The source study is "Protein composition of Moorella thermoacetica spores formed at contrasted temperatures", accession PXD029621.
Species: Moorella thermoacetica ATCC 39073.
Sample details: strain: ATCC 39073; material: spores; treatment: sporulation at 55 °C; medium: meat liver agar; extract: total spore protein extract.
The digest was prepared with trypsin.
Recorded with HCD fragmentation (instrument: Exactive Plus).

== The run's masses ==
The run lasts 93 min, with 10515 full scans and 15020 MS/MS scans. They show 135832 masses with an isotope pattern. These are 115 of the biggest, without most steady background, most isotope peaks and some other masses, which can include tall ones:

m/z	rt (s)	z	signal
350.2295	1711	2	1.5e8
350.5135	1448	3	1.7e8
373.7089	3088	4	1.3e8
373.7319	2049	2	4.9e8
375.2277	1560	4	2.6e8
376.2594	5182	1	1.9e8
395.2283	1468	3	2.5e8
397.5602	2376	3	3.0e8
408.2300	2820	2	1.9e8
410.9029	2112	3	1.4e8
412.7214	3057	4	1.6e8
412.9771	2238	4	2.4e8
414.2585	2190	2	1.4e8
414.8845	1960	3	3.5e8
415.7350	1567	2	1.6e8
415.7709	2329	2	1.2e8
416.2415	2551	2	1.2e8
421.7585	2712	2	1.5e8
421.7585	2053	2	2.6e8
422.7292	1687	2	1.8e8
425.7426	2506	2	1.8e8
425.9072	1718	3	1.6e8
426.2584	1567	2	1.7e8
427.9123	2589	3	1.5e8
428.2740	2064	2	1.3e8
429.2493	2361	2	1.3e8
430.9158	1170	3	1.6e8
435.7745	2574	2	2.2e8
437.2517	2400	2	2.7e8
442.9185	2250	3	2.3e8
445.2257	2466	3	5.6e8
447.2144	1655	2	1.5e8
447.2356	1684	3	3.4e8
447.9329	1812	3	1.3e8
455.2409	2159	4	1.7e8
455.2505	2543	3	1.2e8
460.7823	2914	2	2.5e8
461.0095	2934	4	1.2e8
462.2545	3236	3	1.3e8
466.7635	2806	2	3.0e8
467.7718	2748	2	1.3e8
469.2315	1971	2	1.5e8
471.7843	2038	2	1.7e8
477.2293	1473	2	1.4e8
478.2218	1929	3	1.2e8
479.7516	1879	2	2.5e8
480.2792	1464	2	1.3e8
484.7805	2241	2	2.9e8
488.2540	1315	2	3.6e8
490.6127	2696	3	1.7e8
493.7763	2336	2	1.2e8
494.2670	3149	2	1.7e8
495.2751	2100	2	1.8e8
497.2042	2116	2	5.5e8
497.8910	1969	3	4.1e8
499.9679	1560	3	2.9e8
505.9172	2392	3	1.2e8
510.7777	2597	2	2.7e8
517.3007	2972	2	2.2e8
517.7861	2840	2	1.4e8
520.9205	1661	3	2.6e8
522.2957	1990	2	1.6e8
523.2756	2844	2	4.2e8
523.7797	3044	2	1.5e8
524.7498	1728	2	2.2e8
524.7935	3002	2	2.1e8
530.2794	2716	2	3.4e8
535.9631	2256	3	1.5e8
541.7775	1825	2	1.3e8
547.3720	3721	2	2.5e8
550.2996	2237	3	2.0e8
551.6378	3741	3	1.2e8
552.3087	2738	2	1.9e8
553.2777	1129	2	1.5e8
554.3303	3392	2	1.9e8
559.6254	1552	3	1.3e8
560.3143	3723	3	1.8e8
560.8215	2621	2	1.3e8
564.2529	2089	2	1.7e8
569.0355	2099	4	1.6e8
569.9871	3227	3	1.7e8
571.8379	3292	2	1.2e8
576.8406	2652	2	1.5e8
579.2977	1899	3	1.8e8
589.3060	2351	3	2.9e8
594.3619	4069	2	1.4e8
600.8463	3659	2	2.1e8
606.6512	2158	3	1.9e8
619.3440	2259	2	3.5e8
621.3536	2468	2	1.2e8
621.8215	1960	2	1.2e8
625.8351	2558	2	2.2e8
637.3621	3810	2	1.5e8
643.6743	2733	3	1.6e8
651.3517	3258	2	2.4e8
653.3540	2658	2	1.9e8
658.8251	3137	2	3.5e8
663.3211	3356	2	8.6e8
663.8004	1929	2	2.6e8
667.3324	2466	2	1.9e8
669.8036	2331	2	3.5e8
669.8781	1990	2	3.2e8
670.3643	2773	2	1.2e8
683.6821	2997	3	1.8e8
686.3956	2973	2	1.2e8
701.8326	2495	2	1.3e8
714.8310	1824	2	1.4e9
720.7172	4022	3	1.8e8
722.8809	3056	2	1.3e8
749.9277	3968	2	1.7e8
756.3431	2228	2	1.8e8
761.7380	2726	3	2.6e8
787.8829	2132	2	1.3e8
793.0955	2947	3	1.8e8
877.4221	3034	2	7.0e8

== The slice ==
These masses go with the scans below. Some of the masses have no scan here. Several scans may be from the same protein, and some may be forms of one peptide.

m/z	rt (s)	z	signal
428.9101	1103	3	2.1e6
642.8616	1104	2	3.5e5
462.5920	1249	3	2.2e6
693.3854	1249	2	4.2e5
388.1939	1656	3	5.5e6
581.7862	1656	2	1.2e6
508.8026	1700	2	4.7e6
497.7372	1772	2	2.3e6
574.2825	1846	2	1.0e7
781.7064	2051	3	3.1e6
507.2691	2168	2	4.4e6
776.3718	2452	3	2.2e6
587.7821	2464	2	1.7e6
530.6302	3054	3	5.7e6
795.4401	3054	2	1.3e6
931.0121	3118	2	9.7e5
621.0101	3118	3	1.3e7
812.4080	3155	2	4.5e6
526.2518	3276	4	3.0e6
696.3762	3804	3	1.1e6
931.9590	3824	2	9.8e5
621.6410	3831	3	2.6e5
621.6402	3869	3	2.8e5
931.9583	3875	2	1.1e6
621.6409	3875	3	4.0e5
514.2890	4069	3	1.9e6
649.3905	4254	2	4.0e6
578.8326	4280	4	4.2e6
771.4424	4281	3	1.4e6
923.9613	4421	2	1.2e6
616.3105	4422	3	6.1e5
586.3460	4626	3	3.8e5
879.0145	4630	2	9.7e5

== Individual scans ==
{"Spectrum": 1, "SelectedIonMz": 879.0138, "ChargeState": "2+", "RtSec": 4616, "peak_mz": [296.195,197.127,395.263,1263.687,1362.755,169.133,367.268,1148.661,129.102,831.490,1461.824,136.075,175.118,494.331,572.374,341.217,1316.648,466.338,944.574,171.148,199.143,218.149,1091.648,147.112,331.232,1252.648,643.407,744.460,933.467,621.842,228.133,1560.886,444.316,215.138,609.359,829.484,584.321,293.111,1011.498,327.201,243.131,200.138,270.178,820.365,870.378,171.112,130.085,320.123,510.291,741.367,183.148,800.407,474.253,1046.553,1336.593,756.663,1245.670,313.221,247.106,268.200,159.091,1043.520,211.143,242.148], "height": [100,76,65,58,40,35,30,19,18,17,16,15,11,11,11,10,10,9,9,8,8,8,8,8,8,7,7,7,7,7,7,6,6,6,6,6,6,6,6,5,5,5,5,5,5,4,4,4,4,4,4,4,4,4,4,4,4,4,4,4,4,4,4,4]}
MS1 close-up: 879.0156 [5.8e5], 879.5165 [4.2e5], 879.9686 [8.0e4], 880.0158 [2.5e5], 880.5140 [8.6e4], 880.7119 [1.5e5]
Matches:
1. VPVVVDGFISTAGALLAK, 99%
Ions assigned:
129.102 → y1-H2O
130.085 → y1-NH3
147.112 → y1
169.133 → a2
171.148 → internal-VV-CO
197.127 → b2
199.143 → internal-VV
200.138 → y2-H2O
218.149 → y2
242.148 → internal-GAL
268.200 → a3
296.195 → b3
313.221 → y3-H2O
320.123 → internal-DGF
331.232 → y3
367.268 → a4
395.263 → b4
444.316 → y4
466.338 → a5
494.331 → b5
510.291 → internal-PVVVD
572.374 → y6
609.359 → b6
643.407 → y7
744.460 → y8
831.490 → y9
944.574 → y10
1091.648 → y11
1148.661 → y12
1245.670 → y13-H2O
1263.687 → y13
1362.755 → y14
1461.824 → y15
1560.886 → y16
Likely co-fragmented peptide: LGVAVPWAILM(ox)DPTEK, 2+, precursor 878.47. Ions: b2 171.112, b3 270.178, b4 341.217, y4 474.253, y11 1316.648

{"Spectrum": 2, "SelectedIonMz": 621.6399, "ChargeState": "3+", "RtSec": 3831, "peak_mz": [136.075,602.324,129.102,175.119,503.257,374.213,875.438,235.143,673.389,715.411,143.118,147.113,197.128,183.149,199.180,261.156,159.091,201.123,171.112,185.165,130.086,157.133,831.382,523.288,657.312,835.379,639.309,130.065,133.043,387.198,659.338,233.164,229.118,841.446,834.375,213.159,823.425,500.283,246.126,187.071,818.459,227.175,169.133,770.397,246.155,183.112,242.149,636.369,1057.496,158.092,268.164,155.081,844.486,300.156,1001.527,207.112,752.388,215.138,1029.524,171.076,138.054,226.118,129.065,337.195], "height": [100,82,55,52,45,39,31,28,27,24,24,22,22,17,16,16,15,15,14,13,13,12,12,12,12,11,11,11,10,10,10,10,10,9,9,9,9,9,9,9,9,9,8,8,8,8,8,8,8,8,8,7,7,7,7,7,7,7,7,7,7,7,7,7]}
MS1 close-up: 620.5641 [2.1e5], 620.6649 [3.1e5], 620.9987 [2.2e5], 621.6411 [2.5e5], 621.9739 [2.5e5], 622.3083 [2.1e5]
Matches:
1. LGEGTGAALAM(ox)C(cam)IVEGAAR, 99%
Ions assigned:
133.043 → immonium C(cam)
143.118 → a2
158.092 → y1-NH3
171.112 → b2
175.119 → y1
246.155 → y2
300.156 → b3
374.213 → y4
503.257 → y5
602.324 → y6
639.309 → y12²⁺
657.312 → b8
715.411 → y7
752.388 → b9-H2O
770.397 → b9
823.425 → b10-H2O
841.446 → b10
875.438 → y8

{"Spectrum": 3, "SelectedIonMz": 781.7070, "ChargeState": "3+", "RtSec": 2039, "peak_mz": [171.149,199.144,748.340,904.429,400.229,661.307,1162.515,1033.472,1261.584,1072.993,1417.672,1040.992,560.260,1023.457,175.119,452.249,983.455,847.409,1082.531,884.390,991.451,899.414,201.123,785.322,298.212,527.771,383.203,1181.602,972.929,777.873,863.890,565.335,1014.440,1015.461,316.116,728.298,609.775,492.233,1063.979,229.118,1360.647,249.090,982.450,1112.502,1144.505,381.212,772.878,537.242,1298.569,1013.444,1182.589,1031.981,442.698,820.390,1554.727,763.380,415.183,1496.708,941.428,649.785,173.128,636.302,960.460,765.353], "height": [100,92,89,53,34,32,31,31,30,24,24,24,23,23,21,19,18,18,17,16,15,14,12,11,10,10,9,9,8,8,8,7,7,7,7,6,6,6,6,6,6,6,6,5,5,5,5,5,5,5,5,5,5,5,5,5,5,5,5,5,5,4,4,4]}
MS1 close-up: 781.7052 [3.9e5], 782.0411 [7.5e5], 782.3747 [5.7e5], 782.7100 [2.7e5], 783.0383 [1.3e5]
Matches:
1. VVVTM(ox)AGDHGVVEEGVSTC(cam)PQR, 99%
Ions assigned:
171.149 → a2
173.128 → internal-VT-CO
175.119 → y1
199.144 → b2
201.123 → internal-VT
229.118 → internal-VE
249.090 → internal-TM(ox)
298.212 → b3
316.116 → internal-EEG
383.203 → y3-NH3
400.229 → y3
415.183 → internal-VEEG
492.233 → b10²⁺
560.260 → y4
661.307 → y5
748.340 → y6
777.873 → y14²⁺
847.409 → y7
863.890 → y16²⁺
899.414 → y17²⁺
904.429 → y8
972.929 → y18²⁺
983.455 → b10
991.451 → y19-CH4SO²⁺
1014.440 → y19-H2O²⁺
1015.461 → y9-H2O
1023.457 → y19²⁺
1033.472 → y9
1040.992 → y20-CH4SO²⁺
1063.979 → y20-H2O²⁺
1072.993 → y20²⁺
1082.531 → b11
1144.505 → y10-H2O
1162.515 → y10
1181.602 → b12
1261.584 → y11
1360.647 → y12
1417.672 → y13
1496.708 → b15
1554.727 → y14

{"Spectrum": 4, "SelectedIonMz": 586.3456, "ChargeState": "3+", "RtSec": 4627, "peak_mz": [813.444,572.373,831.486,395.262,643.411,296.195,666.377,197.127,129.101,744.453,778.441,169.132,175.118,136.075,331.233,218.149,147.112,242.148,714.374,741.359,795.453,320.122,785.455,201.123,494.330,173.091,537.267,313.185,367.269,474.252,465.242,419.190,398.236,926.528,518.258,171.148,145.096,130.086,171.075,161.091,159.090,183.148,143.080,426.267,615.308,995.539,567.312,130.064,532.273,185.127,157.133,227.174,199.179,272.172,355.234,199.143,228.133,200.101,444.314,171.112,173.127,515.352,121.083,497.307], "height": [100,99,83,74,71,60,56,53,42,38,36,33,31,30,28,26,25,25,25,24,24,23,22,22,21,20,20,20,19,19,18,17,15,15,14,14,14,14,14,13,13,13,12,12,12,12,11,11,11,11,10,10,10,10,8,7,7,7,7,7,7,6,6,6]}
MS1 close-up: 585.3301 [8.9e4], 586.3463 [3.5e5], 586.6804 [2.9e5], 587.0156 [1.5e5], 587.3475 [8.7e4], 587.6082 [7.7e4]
Same neutral mass as scan 1, in a different charge state and at about the same time. Recurring here: scan 1's y1, y2, y3, y4, y6, y7, y8 and y9.
Matches:
1. VPVVVDGFISTAGALLAK, 98%
Ions assigned:
129.101 → y1-H2O
130.086 → y1-NH3
145.096 → internal-TA-CO
147.112 → y1
157.133 → internal-AL-CO
169.132 → a2
171.148 → internal-VV-CO
173.091 → internal-TA
185.127 → internal-AL
197.127 → b2
199.143 → internal-VV
199.179 → internal-LL-CO
200.101 → internal-AGA
201.123 → y2-NH3
218.149 → y2
227.174 → internal-LL
242.148 → internal-GAL
296.195 → b3
313.185 → internal-AGAL
320.122 → internal-DGF
331.233 → y3
355.234 → internal-GALL
367.269 → a4
395.262 → b4
419.190 → internal-VDGF
444.314 → y4
494.330 → b5
515.352 → y5
567.312 → internal-PVVVDG
572.373 → y6
643.411 → y7
666.377 → b7
744.453 → y8
785.455 → a8
813.444 → b8
831.486 → y9
926.528 → b9
995.539 → b10-H2O

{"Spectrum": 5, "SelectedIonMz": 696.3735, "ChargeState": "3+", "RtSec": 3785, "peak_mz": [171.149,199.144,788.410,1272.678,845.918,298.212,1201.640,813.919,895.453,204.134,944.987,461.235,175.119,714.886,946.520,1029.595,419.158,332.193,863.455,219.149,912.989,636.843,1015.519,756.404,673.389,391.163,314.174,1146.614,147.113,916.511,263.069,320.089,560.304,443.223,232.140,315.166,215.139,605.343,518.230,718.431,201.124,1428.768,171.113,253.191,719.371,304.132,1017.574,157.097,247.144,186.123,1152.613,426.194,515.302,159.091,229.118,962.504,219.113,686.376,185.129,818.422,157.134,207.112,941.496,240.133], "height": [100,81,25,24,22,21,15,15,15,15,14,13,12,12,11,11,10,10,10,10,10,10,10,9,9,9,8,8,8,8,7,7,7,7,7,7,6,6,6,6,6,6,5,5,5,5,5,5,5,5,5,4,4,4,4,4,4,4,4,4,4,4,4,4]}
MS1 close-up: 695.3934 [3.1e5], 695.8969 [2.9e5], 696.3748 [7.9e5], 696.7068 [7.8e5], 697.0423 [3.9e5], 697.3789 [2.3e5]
Matches:
1. VVVVDM(ox)GVAGDLKDLVEQGK, 99%
Ions assigned:
147.113 → y1
157.097 → internal-GV
171.113 → internal-VA
171.149 → a2
186.123 → y2-H2O
199.144 → b2
201.124 → internal-DL-CO
204.134 → y2
229.118 → internal-DL
263.069 → internal-DM(ox)
298.212 → b3
304.132 → internal-M(ox)GV
315.166 → y3-NH3
320.089 → internal-DM(ox)G
332.193 → y3
419.158 → internal-VDM(ox)G
443.223 → y4-H2O
461.235 → y4
515.302 → y9²⁺
560.304 → y5
636.843 → y12²⁺
673.389 → y6
686.376 → y13²⁺
714.886 → y14²⁺
788.410 → y7
813.919 → y16-CH4SO²⁺
845.918 → y16²⁺
863.455 → y17-CH4SO²⁺
895.453 → y17²⁺
912.989 → y18-CH4SO²⁺
916.511 → y8
944.987 → y18²⁺
1029.595 → y9
1201.640 → y11
1272.678 → y12
1428.768 → y14

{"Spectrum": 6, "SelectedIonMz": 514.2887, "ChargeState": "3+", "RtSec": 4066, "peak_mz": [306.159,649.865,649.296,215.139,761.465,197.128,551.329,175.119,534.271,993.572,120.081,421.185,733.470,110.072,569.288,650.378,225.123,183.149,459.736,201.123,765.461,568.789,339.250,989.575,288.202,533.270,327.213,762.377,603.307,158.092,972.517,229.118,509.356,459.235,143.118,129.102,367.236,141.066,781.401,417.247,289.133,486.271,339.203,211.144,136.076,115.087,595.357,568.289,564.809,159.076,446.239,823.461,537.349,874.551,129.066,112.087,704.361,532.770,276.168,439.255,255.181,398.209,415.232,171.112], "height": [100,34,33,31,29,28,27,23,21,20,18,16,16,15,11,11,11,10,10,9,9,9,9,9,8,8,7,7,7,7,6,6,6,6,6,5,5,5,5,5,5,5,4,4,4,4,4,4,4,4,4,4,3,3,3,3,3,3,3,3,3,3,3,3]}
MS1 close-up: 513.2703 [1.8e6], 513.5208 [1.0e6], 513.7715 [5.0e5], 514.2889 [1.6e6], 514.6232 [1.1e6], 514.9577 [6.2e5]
Matches:
1. ELGLRPLLDLDMR, 99%
Ions assigned:
112.087 → immonium R-NH3
143.118 → internal-LG-CO
158.092 → y1-NH3
171.112 → internal-LG
175.119 → y1
183.149 → internal-PL-CO
201.123 → internal-LD-CO
211.144 → internal-PL
215.139 → a2
225.123 → b2-H2O
229.118 → internal-LD
276.168 → b5-H2O²⁺
289.133 → y2-NH3
306.159 → y2
327.213 → internal-GLR
421.185 → y3
439.255 → internal-PLLD
534.271 → y4
551.329 → b5-H2O
564.809 → y9²⁺
649.296 → y5
649.865 → y11²⁺
761.465 → b7-H2O
762.377 → y6
874.551 → b8-H2O
972.517 → y8
989.575 → b9-H2O

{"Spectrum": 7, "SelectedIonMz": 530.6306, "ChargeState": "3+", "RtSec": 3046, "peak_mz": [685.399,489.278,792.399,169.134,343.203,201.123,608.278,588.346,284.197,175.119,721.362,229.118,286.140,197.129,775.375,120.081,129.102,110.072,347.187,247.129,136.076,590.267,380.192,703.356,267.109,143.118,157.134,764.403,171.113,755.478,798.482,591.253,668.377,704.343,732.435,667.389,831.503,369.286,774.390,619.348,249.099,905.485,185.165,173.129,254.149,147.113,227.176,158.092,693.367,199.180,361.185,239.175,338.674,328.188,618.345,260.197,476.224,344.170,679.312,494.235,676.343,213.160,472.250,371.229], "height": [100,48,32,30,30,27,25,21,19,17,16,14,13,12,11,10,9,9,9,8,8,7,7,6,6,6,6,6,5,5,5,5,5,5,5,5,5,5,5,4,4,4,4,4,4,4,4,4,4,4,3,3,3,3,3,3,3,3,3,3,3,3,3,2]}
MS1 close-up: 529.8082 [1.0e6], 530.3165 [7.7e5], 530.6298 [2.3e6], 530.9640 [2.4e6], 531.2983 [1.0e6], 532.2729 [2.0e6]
Matches:
1. EHLNNLAIPVGSLGR, 99%
Ions assigned:
110.072 → immonium H
143.118 → internal-LG-CO
158.092 → y1-NH3
169.134 → internal-PV-CO
171.113 → internal-LG
173.129 → internal-SL-CO
175.119 → y1
197.129 → internal-PV
201.123 → internal-SL
249.099 → b2-H2O
254.149 → internal-PVG
267.109 → b2
343.203 → y7²⁺
361.185 → b6²⁺
380.192 → b3
472.250 → y5-NH3
476.224 → b4-H2O
489.278 → y5
494.235 → b4
588.346 → y6
590.267 → b5-H2O
591.253 → b5-NH3
608.278 → b5
667.389 → y7-H2O
668.377 → y7-NH3
685.399 → y7
693.367 → a6
703.356 → b6-H2O
704.343 → b6-NH3
721.362 → b6
764.403 → a7
774.390 → b7-H2O
775.375 → b7-NH3
792.399 → b7
798.482 → y8
905.485 → b8

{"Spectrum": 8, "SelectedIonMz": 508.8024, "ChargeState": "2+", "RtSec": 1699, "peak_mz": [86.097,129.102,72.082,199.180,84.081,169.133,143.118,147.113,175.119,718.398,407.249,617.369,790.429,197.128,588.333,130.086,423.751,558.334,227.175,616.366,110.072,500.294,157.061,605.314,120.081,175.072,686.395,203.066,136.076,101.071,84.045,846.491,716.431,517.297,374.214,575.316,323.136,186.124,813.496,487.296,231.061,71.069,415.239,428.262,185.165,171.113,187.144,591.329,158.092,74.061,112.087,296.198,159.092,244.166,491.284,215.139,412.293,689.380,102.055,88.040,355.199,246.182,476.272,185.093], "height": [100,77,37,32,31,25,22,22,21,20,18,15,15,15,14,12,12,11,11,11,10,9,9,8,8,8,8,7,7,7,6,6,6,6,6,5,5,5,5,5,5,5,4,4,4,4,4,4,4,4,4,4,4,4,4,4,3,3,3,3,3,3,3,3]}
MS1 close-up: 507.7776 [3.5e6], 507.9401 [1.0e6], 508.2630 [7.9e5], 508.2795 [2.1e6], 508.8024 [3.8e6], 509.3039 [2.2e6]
Matches:
1. GLKLEETVK, 99%
Ions assigned:
72.082 → immonium V
74.061 → immonium T
84.045 → immonium E-H2O
84.081 → immonium K-NH3
86.097 → immonium L/I
102.055 → immonium E
129.102 → y1-H2O
130.086 → y1-NH3
143.118 → a2
147.113 → y1
171.113 → b2
246.182 → y2
412.293 → b4
415.239 → y7-NH3²⁺
423.751 → y7²⁺
476.272 → y4
500.294 → prec-NH3²⁺
605.314 → y5
718.398 → y6
846.491 → y7

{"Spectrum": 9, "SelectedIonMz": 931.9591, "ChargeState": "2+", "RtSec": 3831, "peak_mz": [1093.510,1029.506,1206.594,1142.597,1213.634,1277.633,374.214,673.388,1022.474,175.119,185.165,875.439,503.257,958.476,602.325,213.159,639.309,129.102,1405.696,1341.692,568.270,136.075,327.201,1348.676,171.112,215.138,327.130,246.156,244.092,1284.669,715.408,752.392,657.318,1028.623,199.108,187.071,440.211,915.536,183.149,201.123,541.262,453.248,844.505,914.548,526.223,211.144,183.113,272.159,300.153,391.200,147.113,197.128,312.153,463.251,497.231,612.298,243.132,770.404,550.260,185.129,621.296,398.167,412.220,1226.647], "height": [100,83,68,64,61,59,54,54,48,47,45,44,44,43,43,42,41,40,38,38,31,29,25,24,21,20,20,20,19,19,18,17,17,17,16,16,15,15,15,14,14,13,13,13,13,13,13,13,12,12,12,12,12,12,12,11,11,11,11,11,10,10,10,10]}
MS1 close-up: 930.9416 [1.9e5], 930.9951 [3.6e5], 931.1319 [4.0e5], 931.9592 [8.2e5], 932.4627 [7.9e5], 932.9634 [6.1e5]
Same neutral mass as scan 2, in a different charge state and at about the same time. The peaks in common include scan 2's b9, y1, y2, y4, y5, y6, y7 and y8.
Matches:
1. LGEGTGAALAM(ox)C(cam)IVEGAAR, 99%
Ions assigned:
171.112 → b2
175.119 → y1
185.129 → internal-AL
185.165 → internal-IV-CO
187.071 → internal-GE
213.159 → internal-IV
244.092 → internal-GEG
246.156 → y2
272.159 → a3
300.153 → b3
327.201 → internal-AALA
374.214 → y4
440.211 → b5-H2O
497.231 → b6-H2O
503.257 → y5
568.270 → b7-H2O
602.325 → y6
657.318 → b8
715.408 → y7
752.392 → b9-H2O
770.404 → b9
875.439 → y8
958.476 → y9-CH4SO
1022.474 → y9
1093.510 → y10
1142.597 → y11-CH4SO
1206.594 → y11
1213.634 → y12-CH4SO
1277.633 → y12
1284.669 → y13-CH4SO
1341.692 → y14-CH4SO
1348.676 → y13
1405.696 → y14

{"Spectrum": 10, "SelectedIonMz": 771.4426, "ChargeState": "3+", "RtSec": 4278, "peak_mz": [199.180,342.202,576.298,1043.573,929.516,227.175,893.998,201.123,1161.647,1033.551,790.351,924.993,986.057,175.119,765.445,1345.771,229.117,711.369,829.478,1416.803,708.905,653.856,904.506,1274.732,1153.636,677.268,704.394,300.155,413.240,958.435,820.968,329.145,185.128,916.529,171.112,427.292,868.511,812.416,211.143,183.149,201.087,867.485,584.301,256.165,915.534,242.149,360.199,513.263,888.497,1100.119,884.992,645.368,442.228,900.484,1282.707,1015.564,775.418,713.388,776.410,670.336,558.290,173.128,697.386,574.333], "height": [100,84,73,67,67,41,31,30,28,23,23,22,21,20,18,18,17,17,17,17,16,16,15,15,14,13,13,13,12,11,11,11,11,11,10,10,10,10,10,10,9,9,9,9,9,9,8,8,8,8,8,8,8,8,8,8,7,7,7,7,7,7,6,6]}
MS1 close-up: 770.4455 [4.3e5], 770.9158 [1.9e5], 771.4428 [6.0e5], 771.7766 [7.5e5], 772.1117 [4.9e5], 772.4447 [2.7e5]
Matches:
1. LLDIAEQLAAIKESLKPSTGSK, 99%
Ions assigned:
173.128 → internal-SL-CO
185.128 → internal-IA
199.180 → a2
201.087 → internal-AE
201.123 → internal-SL
227.175 → b2
229.117 → internal-LD
242.149 → internal-QL
256.165 → internal-LAA
300.155 → internal-DIA
329.145 → internal-AEQ
342.202 → b3
413.240 → internal-LDIA
442.228 → internal-IAEQ
558.290 → y6-H2O
576.298 → y6
704.394 → y7
708.905 → y14²⁺
765.445 → y15²⁺
820.968 → y16-NH3²⁺
829.478 → y16²⁺
884.992 → y17-H2O²⁺
893.998 → y17²⁺
904.506 → y9
929.516 → y18²⁺
986.057 → y19²⁺
1033.551 → y10
1043.573 → y20²⁺
1100.119 → y21²⁺
1161.647 → y11
1274.732 → y12
1345.771 → y13
1416.803 → y14

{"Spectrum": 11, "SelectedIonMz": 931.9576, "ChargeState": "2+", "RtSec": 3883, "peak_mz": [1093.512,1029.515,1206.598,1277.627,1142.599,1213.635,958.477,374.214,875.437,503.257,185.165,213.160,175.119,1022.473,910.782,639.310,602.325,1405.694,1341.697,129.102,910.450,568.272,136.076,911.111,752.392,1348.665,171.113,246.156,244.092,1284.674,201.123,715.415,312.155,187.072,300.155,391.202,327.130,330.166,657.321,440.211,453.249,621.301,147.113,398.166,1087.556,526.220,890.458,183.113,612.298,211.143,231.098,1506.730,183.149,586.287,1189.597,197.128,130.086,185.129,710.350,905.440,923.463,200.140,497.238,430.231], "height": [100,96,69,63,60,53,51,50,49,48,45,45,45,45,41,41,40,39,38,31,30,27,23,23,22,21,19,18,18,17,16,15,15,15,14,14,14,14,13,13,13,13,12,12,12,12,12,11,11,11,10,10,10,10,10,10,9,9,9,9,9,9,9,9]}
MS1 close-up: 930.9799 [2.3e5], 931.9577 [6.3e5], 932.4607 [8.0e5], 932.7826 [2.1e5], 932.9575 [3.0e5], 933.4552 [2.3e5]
The same neutral mass as scan 2, at another charge. Shared peaks include scan 2's b8, y1, y2, y4, y5, y6, y7 and y8.
Matches:
1. LGEGTGAALAM(ox)C(cam)IVEGAAR, 99%
Ions assigned:
171.113 → b2
175.119 → y1
185.129 → internal-AL
185.165 → internal-IV-CO
187.072 → internal-GE
213.160 → internal-IV
244.092 → internal-GEG
246.156 → y2
300.155 → b3
374.214 → y4
440.211 → b5-H2O
497.238 → b6-H2O
503.257 → y5
568.272 → b7-H2O
586.287 → b7
602.325 → y6
657.321 → b8
715.415 → y7
752.392 → b9-H2O
875.437 → y8
958.477 → y9-CH4SO
1022.473 → y9
1029.515 → y10-CH4SO
1093.512 → y10
1142.599 → y11-CH4SO
1206.598 → y11
1213.635 → y12-CH4SO
1277.627 → y12
1284.674 → y13-CH4SO
1341.697 → y14-CH4SO
1348.665 → y13
1405.694 → y14
1506.730 → y15

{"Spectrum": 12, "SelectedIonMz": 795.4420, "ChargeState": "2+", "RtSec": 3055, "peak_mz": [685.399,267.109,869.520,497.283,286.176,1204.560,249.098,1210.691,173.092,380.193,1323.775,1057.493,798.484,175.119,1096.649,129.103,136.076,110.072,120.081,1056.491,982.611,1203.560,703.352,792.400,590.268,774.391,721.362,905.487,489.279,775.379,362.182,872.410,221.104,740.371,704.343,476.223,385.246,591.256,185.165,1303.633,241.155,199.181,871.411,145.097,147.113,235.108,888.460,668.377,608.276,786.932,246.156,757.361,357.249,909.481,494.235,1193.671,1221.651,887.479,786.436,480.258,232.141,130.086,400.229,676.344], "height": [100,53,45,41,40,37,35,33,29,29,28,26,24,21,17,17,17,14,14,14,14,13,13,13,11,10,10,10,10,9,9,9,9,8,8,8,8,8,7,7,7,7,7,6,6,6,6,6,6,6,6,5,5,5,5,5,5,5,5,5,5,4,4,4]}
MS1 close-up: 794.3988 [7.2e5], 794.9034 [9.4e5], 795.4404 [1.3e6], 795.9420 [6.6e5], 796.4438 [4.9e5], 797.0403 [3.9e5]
Same neutral mass as scan 7, in a different charge state and at about the same time. Shared peaks include scan 7's b5, b6, b7, b8, y1, y5, y7 and y8.
Matches:
1. EHLNNLAIPVGSLGR, 99%
Ions assigned:
110.072 → immonium H
175.119 → y1
232.141 → y2
249.098 → b2-H2O
267.109 → b2
362.182 → b3-H2O
380.193 → b3
476.223 → b4-H2O
489.279 → y5
494.235 → b4
590.268 → b5-H2O
591.256 → b5-NH3
608.276 → b5
668.377 → y7-NH3
685.399 → y7
703.352 → b6-H2O
704.343 → b6-NH3
721.362 → b6
774.391 → b7-H2O
775.379 → b7-NH3
786.436 → prec-H2O²⁺
786.932 → prec-NH3²⁺
792.400 → b7
798.484 → y8
869.520 → y9
887.479 → b8-H2O
888.460 → b8-NH3
905.487 → b8
982.611 → y10
1096.649 → y11
1193.671 → y12-NH3
1210.691 → y12
1323.775 → y13
Likely co-fragmented peptide: TALVFGQMNEPPGAR, 2+, precursor 794.40. Ions: b2 173.092, y2 246.156, b3 286.176, b4 385.246, y4 400.229, y5 497.283, y7 740.371, y8 871.411, y10 1056.491, y11 1203.560

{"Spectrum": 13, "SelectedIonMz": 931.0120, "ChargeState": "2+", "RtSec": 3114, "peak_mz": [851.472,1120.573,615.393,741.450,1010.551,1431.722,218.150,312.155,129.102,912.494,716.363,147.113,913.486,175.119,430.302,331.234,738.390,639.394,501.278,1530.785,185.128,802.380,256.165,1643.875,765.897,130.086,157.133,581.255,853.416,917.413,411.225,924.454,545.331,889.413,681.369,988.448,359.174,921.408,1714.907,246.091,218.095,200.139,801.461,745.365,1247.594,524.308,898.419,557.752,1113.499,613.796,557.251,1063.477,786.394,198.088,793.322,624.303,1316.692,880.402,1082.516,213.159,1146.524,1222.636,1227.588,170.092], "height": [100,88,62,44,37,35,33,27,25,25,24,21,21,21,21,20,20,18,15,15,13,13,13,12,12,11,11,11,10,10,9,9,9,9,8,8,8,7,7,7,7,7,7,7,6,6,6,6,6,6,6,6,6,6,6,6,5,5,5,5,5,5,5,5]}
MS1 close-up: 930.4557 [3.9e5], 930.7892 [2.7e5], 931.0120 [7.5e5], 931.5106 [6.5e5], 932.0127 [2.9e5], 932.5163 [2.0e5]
Matches:
1. ALALNRPDPGDPVDVLAK, 99%
Ions assigned:
129.102 → y1-H2O
130.086 → y1-NH3
147.113 → y1
157.133 → a2
185.128 → b2
200.139 → y2-H2O
213.159 → internal-VL
218.150 → y2
256.165 → b3
312.155 → internal-DPV
331.234 → y3
411.225 → internal-PVDV
430.302 → y4
524.308 → internal-PVDVL
545.331 → y5
581.255 → internal-PGDPVD
639.394 → b6
716.363 → b14²⁺
741.450 → y7
765.897 → b15²⁺
851.472 → b8
1010.551 → y10
1120.573 → b11
1222.636 → y12
1316.692 → b13
1431.722 → b14
1530.785 → b15
1643.875 → b16
1714.907 → b17

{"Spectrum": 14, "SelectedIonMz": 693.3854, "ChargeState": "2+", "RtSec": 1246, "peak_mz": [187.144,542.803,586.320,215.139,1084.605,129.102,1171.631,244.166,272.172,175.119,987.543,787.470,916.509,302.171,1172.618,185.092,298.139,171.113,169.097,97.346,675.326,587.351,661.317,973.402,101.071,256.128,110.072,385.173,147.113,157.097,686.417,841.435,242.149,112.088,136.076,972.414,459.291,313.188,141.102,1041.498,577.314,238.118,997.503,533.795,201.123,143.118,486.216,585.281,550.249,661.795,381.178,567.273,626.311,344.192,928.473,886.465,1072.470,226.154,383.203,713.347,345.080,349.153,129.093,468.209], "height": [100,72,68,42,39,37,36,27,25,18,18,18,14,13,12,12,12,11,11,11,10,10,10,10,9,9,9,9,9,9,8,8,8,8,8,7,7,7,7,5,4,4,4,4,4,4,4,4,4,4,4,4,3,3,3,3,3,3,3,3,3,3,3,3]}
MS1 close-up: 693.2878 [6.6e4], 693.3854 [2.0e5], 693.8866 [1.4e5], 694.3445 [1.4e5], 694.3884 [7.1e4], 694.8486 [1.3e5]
Matches:
1. TISPAETVQSKPK, 99%
Ions assigned:
101.071 → immonium Q
129.102 → y1-H2O
141.102 → internal-PA-CO
147.113 → y1
157.097 → internal-SP-CO
169.097 → internal-PA
185.092 → internal-SP
187.144 → a2
201.123 → internal-IS
215.139 → b2
226.154 → y2-H2O
238.118 → internal-SPA-H2O
244.166 → y2
256.128 → internal-SPA
298.139 → internal-PAE
302.171 → b3
313.188 → internal-SKP
344.192 → internal-QSK
385.173 → internal-SPAE
459.291 → y4
533.795 → y10-H2O²⁺
542.803 → y10²⁺
577.314 → y11-H2O²⁺
586.320 → y11²⁺
587.351 → y5
626.311 → internal-PAETVQ
686.417 → y6
787.470 → y7
916.509 → y8
987.543 → y9
1084.605 → y10
1171.631 → y11

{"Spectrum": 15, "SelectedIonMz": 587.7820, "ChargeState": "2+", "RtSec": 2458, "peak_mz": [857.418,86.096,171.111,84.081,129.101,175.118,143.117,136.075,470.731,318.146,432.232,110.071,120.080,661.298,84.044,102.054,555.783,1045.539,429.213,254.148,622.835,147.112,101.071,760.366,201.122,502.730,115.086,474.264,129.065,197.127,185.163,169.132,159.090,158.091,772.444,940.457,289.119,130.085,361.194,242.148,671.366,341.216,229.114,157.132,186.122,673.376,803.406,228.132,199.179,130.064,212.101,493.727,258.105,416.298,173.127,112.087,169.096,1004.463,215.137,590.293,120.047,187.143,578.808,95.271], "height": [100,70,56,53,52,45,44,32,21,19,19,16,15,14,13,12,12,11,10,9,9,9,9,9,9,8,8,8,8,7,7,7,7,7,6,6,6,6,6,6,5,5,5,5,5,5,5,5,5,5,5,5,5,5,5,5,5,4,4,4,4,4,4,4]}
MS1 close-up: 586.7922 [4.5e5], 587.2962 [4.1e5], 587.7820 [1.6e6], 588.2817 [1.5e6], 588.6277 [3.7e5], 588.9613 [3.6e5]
Matches:
1. GIM(ox)PVNDAWR, 90%
Ions assigned:
86.096 → immonium L/I
112.087 → immonium R-NH3
143.117 → a2
158.091 → y1-NH3
159.090 → immonium W
169.132 → internal-PV-CO
171.111 → b2
175.118 → y1
197.127 → internal-PV
254.148 → b3-CH4SO
318.146 → b3
361.194 → y2
429.213 → y7²⁺
432.232 → y3
470.731 → y8-CH4SO²⁺
493.727 → y8-H2O²⁺
502.730 → y8²⁺
555.783 → prec-CH4SO²⁺
661.298 → y5
760.366 → y6
857.418 → y7
940.457 → y8-CH4SO

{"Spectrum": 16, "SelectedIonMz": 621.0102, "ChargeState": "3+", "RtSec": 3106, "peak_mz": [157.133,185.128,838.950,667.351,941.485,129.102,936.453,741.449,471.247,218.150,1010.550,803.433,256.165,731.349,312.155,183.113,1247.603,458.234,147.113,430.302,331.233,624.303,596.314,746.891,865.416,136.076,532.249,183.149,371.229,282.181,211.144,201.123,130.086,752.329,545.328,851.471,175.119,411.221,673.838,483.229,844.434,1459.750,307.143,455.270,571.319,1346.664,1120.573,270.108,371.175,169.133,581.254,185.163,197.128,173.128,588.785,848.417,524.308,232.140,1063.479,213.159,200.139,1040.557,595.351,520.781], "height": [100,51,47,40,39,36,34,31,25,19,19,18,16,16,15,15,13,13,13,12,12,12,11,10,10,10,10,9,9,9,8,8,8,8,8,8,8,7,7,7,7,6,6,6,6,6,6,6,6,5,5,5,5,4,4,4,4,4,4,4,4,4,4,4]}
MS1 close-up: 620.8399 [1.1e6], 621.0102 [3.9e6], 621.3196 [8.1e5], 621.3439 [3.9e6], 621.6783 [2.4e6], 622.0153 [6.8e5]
The same neutral mass as scan 13, at another charge and at about the same time. The peaks in common include scan 13's b11, y1, y2, y3, y4, y5, y7 and y10.
Matches:
1. ALALNRPDPGDPVDVLAK, 99%
Ions assigned:
129.102 → y1-H2O
130.086 → y1-NH3
147.113 → y1
157.133 → a2
169.133 → internal-PV-CO
185.128 → b2
185.163 → internal-VL-CO
197.128 → internal-PV
200.139 → y2-H2O
201.123 → y2-NH3
213.159 → internal-VL
218.150 → y2
256.165 → b3
270.108 → internal-DPG
312.155 → internal-DPV
331.233 → y3
371.229 → y7²⁺
411.221 → internal-PVDV
430.302 → y4
455.270 → internal-ALNR
483.229 → internal-NRPD
524.308 → internal-PVDVL
545.328 → y5
581.254 → internal-PGDPVD
741.449 → y7
746.891 → y14²⁺
803.433 → y15²⁺
838.950 → y16²⁺
851.471 → b8
1010.550 → y10
1120.573 → b11

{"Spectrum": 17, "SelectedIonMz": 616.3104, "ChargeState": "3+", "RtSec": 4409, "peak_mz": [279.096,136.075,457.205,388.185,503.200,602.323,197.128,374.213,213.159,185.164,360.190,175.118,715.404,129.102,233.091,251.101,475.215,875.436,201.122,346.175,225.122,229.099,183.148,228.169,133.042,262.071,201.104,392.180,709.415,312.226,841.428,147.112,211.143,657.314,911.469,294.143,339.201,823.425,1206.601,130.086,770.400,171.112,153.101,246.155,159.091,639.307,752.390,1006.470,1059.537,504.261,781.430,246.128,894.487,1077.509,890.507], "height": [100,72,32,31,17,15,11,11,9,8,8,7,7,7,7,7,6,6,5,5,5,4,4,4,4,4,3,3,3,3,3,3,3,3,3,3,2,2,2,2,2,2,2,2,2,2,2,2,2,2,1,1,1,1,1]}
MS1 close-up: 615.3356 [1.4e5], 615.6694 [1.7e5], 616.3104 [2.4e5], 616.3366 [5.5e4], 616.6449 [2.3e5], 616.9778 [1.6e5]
Compared with scan 2, the neutral mass is about 15.99 Da lighter. Shared peaks include scan 2's b9, b10, y1, y2, y4, y6, y7 and y8.
Matches:
1. LGEGTGAALAMC(cam)IVEGAAR, 99%
Ions assigned:
133.042 → immonium C(cam)
153.101 → b2-H2O
171.112 → b2
175.118 → y1
246.155 → y2
374.213 → y4
602.323 → y6
639.307 → b8-H2O
657.314 → b8
715.404 → y7
752.390 → b9-H2O
770.400 → b9
823.425 → b10-H2O
841.428 → b10
875.436 → y8
1006.470 → y9
1077.509 → y10

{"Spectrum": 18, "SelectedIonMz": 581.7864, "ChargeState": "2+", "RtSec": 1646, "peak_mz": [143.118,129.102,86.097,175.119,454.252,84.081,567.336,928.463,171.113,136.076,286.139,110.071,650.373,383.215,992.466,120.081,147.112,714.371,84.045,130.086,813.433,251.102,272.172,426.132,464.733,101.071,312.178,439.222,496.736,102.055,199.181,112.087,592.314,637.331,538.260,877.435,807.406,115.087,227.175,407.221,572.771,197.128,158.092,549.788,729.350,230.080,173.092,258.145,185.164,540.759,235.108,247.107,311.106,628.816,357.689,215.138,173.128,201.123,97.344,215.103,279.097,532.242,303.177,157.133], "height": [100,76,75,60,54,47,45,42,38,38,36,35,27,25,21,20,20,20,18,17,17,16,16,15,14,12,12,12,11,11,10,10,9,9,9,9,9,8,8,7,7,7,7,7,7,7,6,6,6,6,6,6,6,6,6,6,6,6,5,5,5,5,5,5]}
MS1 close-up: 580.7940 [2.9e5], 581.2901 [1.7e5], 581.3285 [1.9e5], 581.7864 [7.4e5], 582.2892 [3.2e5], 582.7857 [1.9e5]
Matches:
1. AVDYM(ox)IAAHR, 99%
Ions assigned:
86.097 → immonium L/I
110.071 → immonium H
112.087 → immonium R-NH3
136.076 → immonium Y
143.118 → a2
158.092 → y1-NH3
171.113 → b2
175.119 → y1
215.103 → internal-VD
251.102 → internal-DY-CO
258.145 → a3
279.097 → internal-DY
286.139 → b3
311.106 → internal-YM(ox)
312.178 → y2
357.689 → y6²⁺
383.215 → y3
407.221 → y7-CH4SO²⁺
426.132 → internal-DYM(ox)
439.222 → y7²⁺
454.252 → y4
464.733 → y8-CH4SO²⁺
496.736 → y8²⁺
532.242 → b5-CH4SO
549.788 → prec-CH4SO²⁺
567.336 → y5
650.373 → y6-CH4SO
714.371 → y6
813.433 → y7-CH4SO
877.435 → y7
928.463 → y8-CH4SO
992.466 → y8

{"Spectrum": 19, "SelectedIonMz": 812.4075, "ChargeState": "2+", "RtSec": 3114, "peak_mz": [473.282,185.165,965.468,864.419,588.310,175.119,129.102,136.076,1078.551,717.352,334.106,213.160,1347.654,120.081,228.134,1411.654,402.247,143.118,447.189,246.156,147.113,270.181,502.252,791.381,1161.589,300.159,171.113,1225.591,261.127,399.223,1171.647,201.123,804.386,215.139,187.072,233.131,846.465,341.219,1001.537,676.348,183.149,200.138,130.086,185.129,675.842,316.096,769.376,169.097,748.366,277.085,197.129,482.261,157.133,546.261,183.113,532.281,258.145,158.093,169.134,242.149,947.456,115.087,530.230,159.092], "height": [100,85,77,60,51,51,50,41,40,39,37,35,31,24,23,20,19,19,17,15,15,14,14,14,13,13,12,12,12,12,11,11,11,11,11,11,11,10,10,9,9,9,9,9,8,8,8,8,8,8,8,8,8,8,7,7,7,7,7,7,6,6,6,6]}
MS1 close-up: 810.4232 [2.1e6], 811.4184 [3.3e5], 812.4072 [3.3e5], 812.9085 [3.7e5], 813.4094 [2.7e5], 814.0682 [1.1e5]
Matches:
1. VIGEM(ox)LTFEDAGVAR, 99%
Ions assigned:
120.081 → immonium F
143.118 → internal-IG-CO
158.093 → y1-NH3
171.113 → internal-IG
175.119 → y1
185.165 → a2
187.072 → internal-GE
197.129 → internal-LT-H2O
213.160 → b2
215.139 → internal-LT
228.134 → internal-AGV
233.131 → internal-M(ox)L-CO
246.156 → y2
261.127 → internal-M(ox)L
270.181 → b3
277.085 → internal-EM(ox)
316.096 → internal-GEM(ox)-H2O
334.106 → internal-GEM(ox)
399.223 → b4
402.247 → y4
447.189 → internal-IGEM(ox)
473.282 → y5
482.261 → b5-CH4SO
546.261 → b5
588.310 → y6
717.352 → y7
864.419 → y8
947.456 → y9-H2O
965.468 → y9
1078.551 → y10
1161.589 → y11-CH4SO
1225.591 → y11
1347.654 → y13-CH4SO
1411.654 → y13

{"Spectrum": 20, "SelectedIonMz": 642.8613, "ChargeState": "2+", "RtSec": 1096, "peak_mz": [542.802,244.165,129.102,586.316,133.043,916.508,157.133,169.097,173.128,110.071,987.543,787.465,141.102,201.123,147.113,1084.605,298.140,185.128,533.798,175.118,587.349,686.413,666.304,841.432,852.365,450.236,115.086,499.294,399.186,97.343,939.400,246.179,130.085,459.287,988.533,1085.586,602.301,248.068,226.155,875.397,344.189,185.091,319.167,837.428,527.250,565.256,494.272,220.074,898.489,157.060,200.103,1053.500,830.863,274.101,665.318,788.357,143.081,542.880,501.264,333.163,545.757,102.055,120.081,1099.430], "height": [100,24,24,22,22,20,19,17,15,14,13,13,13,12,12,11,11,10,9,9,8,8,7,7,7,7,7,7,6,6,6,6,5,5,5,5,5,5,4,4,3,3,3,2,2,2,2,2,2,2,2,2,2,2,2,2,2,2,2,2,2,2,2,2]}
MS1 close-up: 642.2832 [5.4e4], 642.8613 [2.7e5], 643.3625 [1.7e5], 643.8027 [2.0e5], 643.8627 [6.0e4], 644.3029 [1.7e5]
Compared with scan 14, the neutral mass is about 101.05 Da lighter. Recurring here: that scan's y5, y6, y7, y8, y9, y10, y10²⁺ and y11²⁺. Moved by the same mass: scan 14's b3 to 201.123 (b2 here).
Matches:
1. ISPAETVQSKPK, 99%
Ions assigned:
102.055 → immonium E
129.102 → y1-H2O
130.085 → y1-NH3
141.102 → internal-PA-CO
147.113 → y1
169.097 → internal-PA
173.128 → a2
185.091 → internal-SP
201.123 → b2
226.155 → y2-H2O
244.165 → y2
298.140 → internal-PAE
344.189 → internal-QSK
399.186 → internal-PAET
459.287 → y4
494.272 → y9²⁺
533.798 → y10-H2O²⁺
542.802 → y10²⁺
586.316 → y11²⁺
587.349 → y5
686.413 → y6
787.465 → y7
898.489 → y8-H2O
916.508 → y8
987.543 → y9
1084.605 → y10

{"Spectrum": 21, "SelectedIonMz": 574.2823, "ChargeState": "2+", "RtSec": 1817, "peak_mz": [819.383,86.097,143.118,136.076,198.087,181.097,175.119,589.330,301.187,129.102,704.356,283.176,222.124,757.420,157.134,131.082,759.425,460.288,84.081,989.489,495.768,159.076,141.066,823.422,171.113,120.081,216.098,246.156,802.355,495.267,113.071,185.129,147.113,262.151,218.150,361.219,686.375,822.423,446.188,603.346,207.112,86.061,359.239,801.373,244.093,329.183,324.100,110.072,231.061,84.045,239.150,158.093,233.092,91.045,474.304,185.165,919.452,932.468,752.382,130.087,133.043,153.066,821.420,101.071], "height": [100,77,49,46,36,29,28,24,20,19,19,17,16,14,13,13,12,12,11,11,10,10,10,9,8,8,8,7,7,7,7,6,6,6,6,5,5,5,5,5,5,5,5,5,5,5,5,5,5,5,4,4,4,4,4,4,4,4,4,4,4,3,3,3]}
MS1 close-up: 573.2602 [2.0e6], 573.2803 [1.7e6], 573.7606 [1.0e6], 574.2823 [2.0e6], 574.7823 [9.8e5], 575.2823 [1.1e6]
Matches:
1. GTGIDDETLAR, 99%
Ions assigned:
84.045 → immonium E-H2O
86.097 → immonium L/I
131.082 → a2
141.066 → b2-H2O
143.118 → internal-GI-CO
157.134 → internal-LA-CO
158.093 → y1-NH3
159.076 → b2
171.113 → internal-GI
175.119 → y1
185.129 → internal-LA
198.087 → b3-H2O
216.098 → b3
231.061 → internal-DD
246.156 → y2
301.187 → a4
329.183 → b4
359.239 → y3
460.288 → y4
589.330 → y5
704.356 → y6
801.373 → y7-H2O
802.355 → y7-NH3
819.383 → y7
932.468 → y8
989.489 → y9

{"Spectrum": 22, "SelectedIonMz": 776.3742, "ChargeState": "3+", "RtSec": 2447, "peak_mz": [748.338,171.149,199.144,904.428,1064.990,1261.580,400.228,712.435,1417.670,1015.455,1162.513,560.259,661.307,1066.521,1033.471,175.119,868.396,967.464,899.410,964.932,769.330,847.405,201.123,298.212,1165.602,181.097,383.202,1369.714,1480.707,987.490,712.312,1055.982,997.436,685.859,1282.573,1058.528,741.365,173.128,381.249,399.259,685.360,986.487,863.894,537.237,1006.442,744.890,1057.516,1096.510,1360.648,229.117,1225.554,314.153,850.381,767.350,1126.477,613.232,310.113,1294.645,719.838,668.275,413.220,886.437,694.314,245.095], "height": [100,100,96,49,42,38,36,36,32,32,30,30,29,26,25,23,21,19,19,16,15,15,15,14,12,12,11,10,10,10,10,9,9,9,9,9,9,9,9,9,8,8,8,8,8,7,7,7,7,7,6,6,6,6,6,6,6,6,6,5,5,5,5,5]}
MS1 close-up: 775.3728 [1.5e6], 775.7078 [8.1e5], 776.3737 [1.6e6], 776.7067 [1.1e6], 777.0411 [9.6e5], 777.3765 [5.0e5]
Relative to scan 3, this peptide measures about 16.00 Da lighter. Recurring here: that scan's y8, y9, y10, y11, y12, y13, y16²⁺ and y17²⁺. Moved by the same mass, divided by the ion's charge: scan 3's b10 to 967.464, b12 to 1165.602, b15 to 1480.707, y18²⁺ to 964.932, y19²⁺ to 1015.455.
Matches:
1. VVVTMAGDHGVVEEGVSTC(cam)PQR, 99%
Ions assigned:
171.149 → a2
173.128 → internal-VT-CO
175.119 → y1
199.144 → b2
201.123 → internal-VT
229.117 → internal-VE
298.212 → b3
310.113 → internal-GDH
381.249 → b4-H2O
383.202 → y3-NH3
399.259 → b4
400.228 → y3
560.259 → y4
661.307 → y5
748.338 → y6
847.405 → y7
863.894 → y16²⁺
899.410 → y17²⁺
904.428 → y8
964.932 → y18²⁺
967.464 → b10
1006.442 → y19-H2O²⁺
1015.455 → y19²⁺
1033.471 → y9
1055.982 → y20-H2O²⁺
1064.990 → y20²⁺
1162.513 → y10
1165.602 → b12
1261.580 → y11
1294.645 → b13
1360.648 → y12
1417.670 → y13
1480.707 → b15

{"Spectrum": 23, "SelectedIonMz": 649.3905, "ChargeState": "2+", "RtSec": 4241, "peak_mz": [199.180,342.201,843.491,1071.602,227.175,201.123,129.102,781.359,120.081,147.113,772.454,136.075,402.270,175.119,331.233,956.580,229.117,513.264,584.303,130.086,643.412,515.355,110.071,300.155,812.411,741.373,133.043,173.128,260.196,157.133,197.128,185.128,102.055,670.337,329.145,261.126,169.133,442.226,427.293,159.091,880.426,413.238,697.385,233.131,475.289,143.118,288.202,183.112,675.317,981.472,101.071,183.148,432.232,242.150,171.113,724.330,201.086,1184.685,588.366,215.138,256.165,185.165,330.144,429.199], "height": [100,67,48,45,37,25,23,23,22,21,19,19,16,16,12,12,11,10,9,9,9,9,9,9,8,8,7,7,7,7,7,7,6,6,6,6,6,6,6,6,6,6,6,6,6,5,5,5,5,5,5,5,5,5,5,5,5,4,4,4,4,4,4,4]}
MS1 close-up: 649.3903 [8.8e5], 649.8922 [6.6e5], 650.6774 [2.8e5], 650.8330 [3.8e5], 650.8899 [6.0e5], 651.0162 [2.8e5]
Against scan 10, the neutral mass is about 1014.54 Da lighter. The peaks in common include that scan's b2 and b3. Shifted by that mass: that scan's y11 to 147.113 (y1 here), y12 to 260.196 (y2 here), y13 to 331.233 (y3 here), y14 to 402.270 (y4 here).
Matches:
1. LLDIAEQLAAIK, 99%
Ions assigned:
101.071 → immonium Q
102.055 → immonium E
129.102 → y1-H2O
130.086 → y1-NH3
147.113 → y1
157.133 → internal-IA-CO
185.128 → internal-IA
199.180 → a2
201.086 → internal-AE
201.123 → internal-LD-CO
227.175 → b2
229.117 → internal-LD
242.150 → internal-QL
256.165 → internal-LAA
260.196 → y2
300.155 → internal-DIA
329.145 → internal-AEQ
331.233 → y3
342.201 → b3
402.270 → y4
413.238 → internal-LDIA
429.199 → internal-DIAE
442.226 → internal-IAEQ
515.355 → y5
643.412 → y6
772.454 → y7
843.491 → y8
956.580 → y9
1071.602 → y10
1184.685 → y11

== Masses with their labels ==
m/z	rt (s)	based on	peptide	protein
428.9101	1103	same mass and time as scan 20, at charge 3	ISPAETVQSKPK	Xylose transport system permease protein XylH (Q2RGX3)
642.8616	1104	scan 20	ISPAETVQSKPK	Xylose transport system permease protein XylH (Q2RGX3)
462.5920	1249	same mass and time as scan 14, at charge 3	TISPAETVQSKPK	Xylose transport system permease protein XylH (Q2RGX3)
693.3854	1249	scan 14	TISPAETVQSKPK	Xylose transport system permease protein XylH (Q2RGX3)
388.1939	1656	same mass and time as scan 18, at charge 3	AVDYM(ox)IAAHR	cobT
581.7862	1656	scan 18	AVDYM(ox)IAAHR	cobT
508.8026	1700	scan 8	GLKLEETVK	cobT
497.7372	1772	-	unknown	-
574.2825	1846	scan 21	GTGIDDETLAR	cobT
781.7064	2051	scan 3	VVVTM(ox)AGDHGVVEEGVSTC(cam)PQR	cobT
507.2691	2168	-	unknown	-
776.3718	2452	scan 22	VVVTMAGDHGVVEEGVSTC(cam)PQR	cobT
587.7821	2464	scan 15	GIM(ox)PVNDAWR	cobT
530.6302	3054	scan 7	EHLNNLAIPVGSLGR	cobT
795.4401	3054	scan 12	EHLNNLAIPVGSLGR	cobT
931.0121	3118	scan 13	ALALNRPDPGDPVDVLAK	cobT
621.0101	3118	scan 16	ALALNRPDPGDPVDVLAK	cobT
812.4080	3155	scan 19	VIGEM(ox)LTFEDAGVAR	cobT
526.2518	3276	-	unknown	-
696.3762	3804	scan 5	VVVVDM(ox)GVAGDLKDLVEQGK	cobT
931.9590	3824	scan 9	LGEGTGAALAM(ox)C(cam)IVEGAAR	cobT
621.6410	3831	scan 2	LGEGTGAALAM(ox)C(cam)IVEGAAR	cobT
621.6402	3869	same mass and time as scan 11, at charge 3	LGEGTGAALAM(ox)C(cam)IVEGAAR	cobT
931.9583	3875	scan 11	LGEGTGAALAM(ox)C(cam)IVEGAAR	cobT
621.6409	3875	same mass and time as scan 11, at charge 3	LGEGTGAALAM(ox)C(cam)IVEGAAR	cobT
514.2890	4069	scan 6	ELGLRPLLDLDMR	cobT
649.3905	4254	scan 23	LLDIAEQLAAIK	cobT
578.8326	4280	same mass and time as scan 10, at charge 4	LLDIAEQLAAIKESLKPSTGSK	cobT
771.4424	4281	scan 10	LLDIAEQLAAIKESLKPSTGSK	cobT
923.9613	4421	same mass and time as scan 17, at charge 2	LGEGTGAALAMC(cam)IVEGAAR	cobT
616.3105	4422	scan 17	LGEGTGAALAMC(cam)IVEGAAR	cobT
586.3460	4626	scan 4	VPVVVDGFISTAGALLAK	cobT
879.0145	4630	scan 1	VPVVVDGFISTAGALLAK	cobT

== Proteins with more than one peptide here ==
- Scans 1, 2, 3, 4, 5, 6, 7, 8, 9, 10, 11, 12, 13, 15, 16, 17, 18, 19, 21, 22 and 23: 14 peptides of Nicotinate-nucleotide--dimethylbenzimidazole phosphoribosyltransferase (cobT, Q2RHR6). These scans cover residues 3-21, 26-84, 111-130, 208-218, 226-243, 264-281, 287-296 and 308-354 of its 362 residues.
- Scans 14 and 20: 2 peptides of Xylose transport system permease protein XylH (Moth_2020, Q2RGX3). These scans cover residues 7-19 of its 397 residues.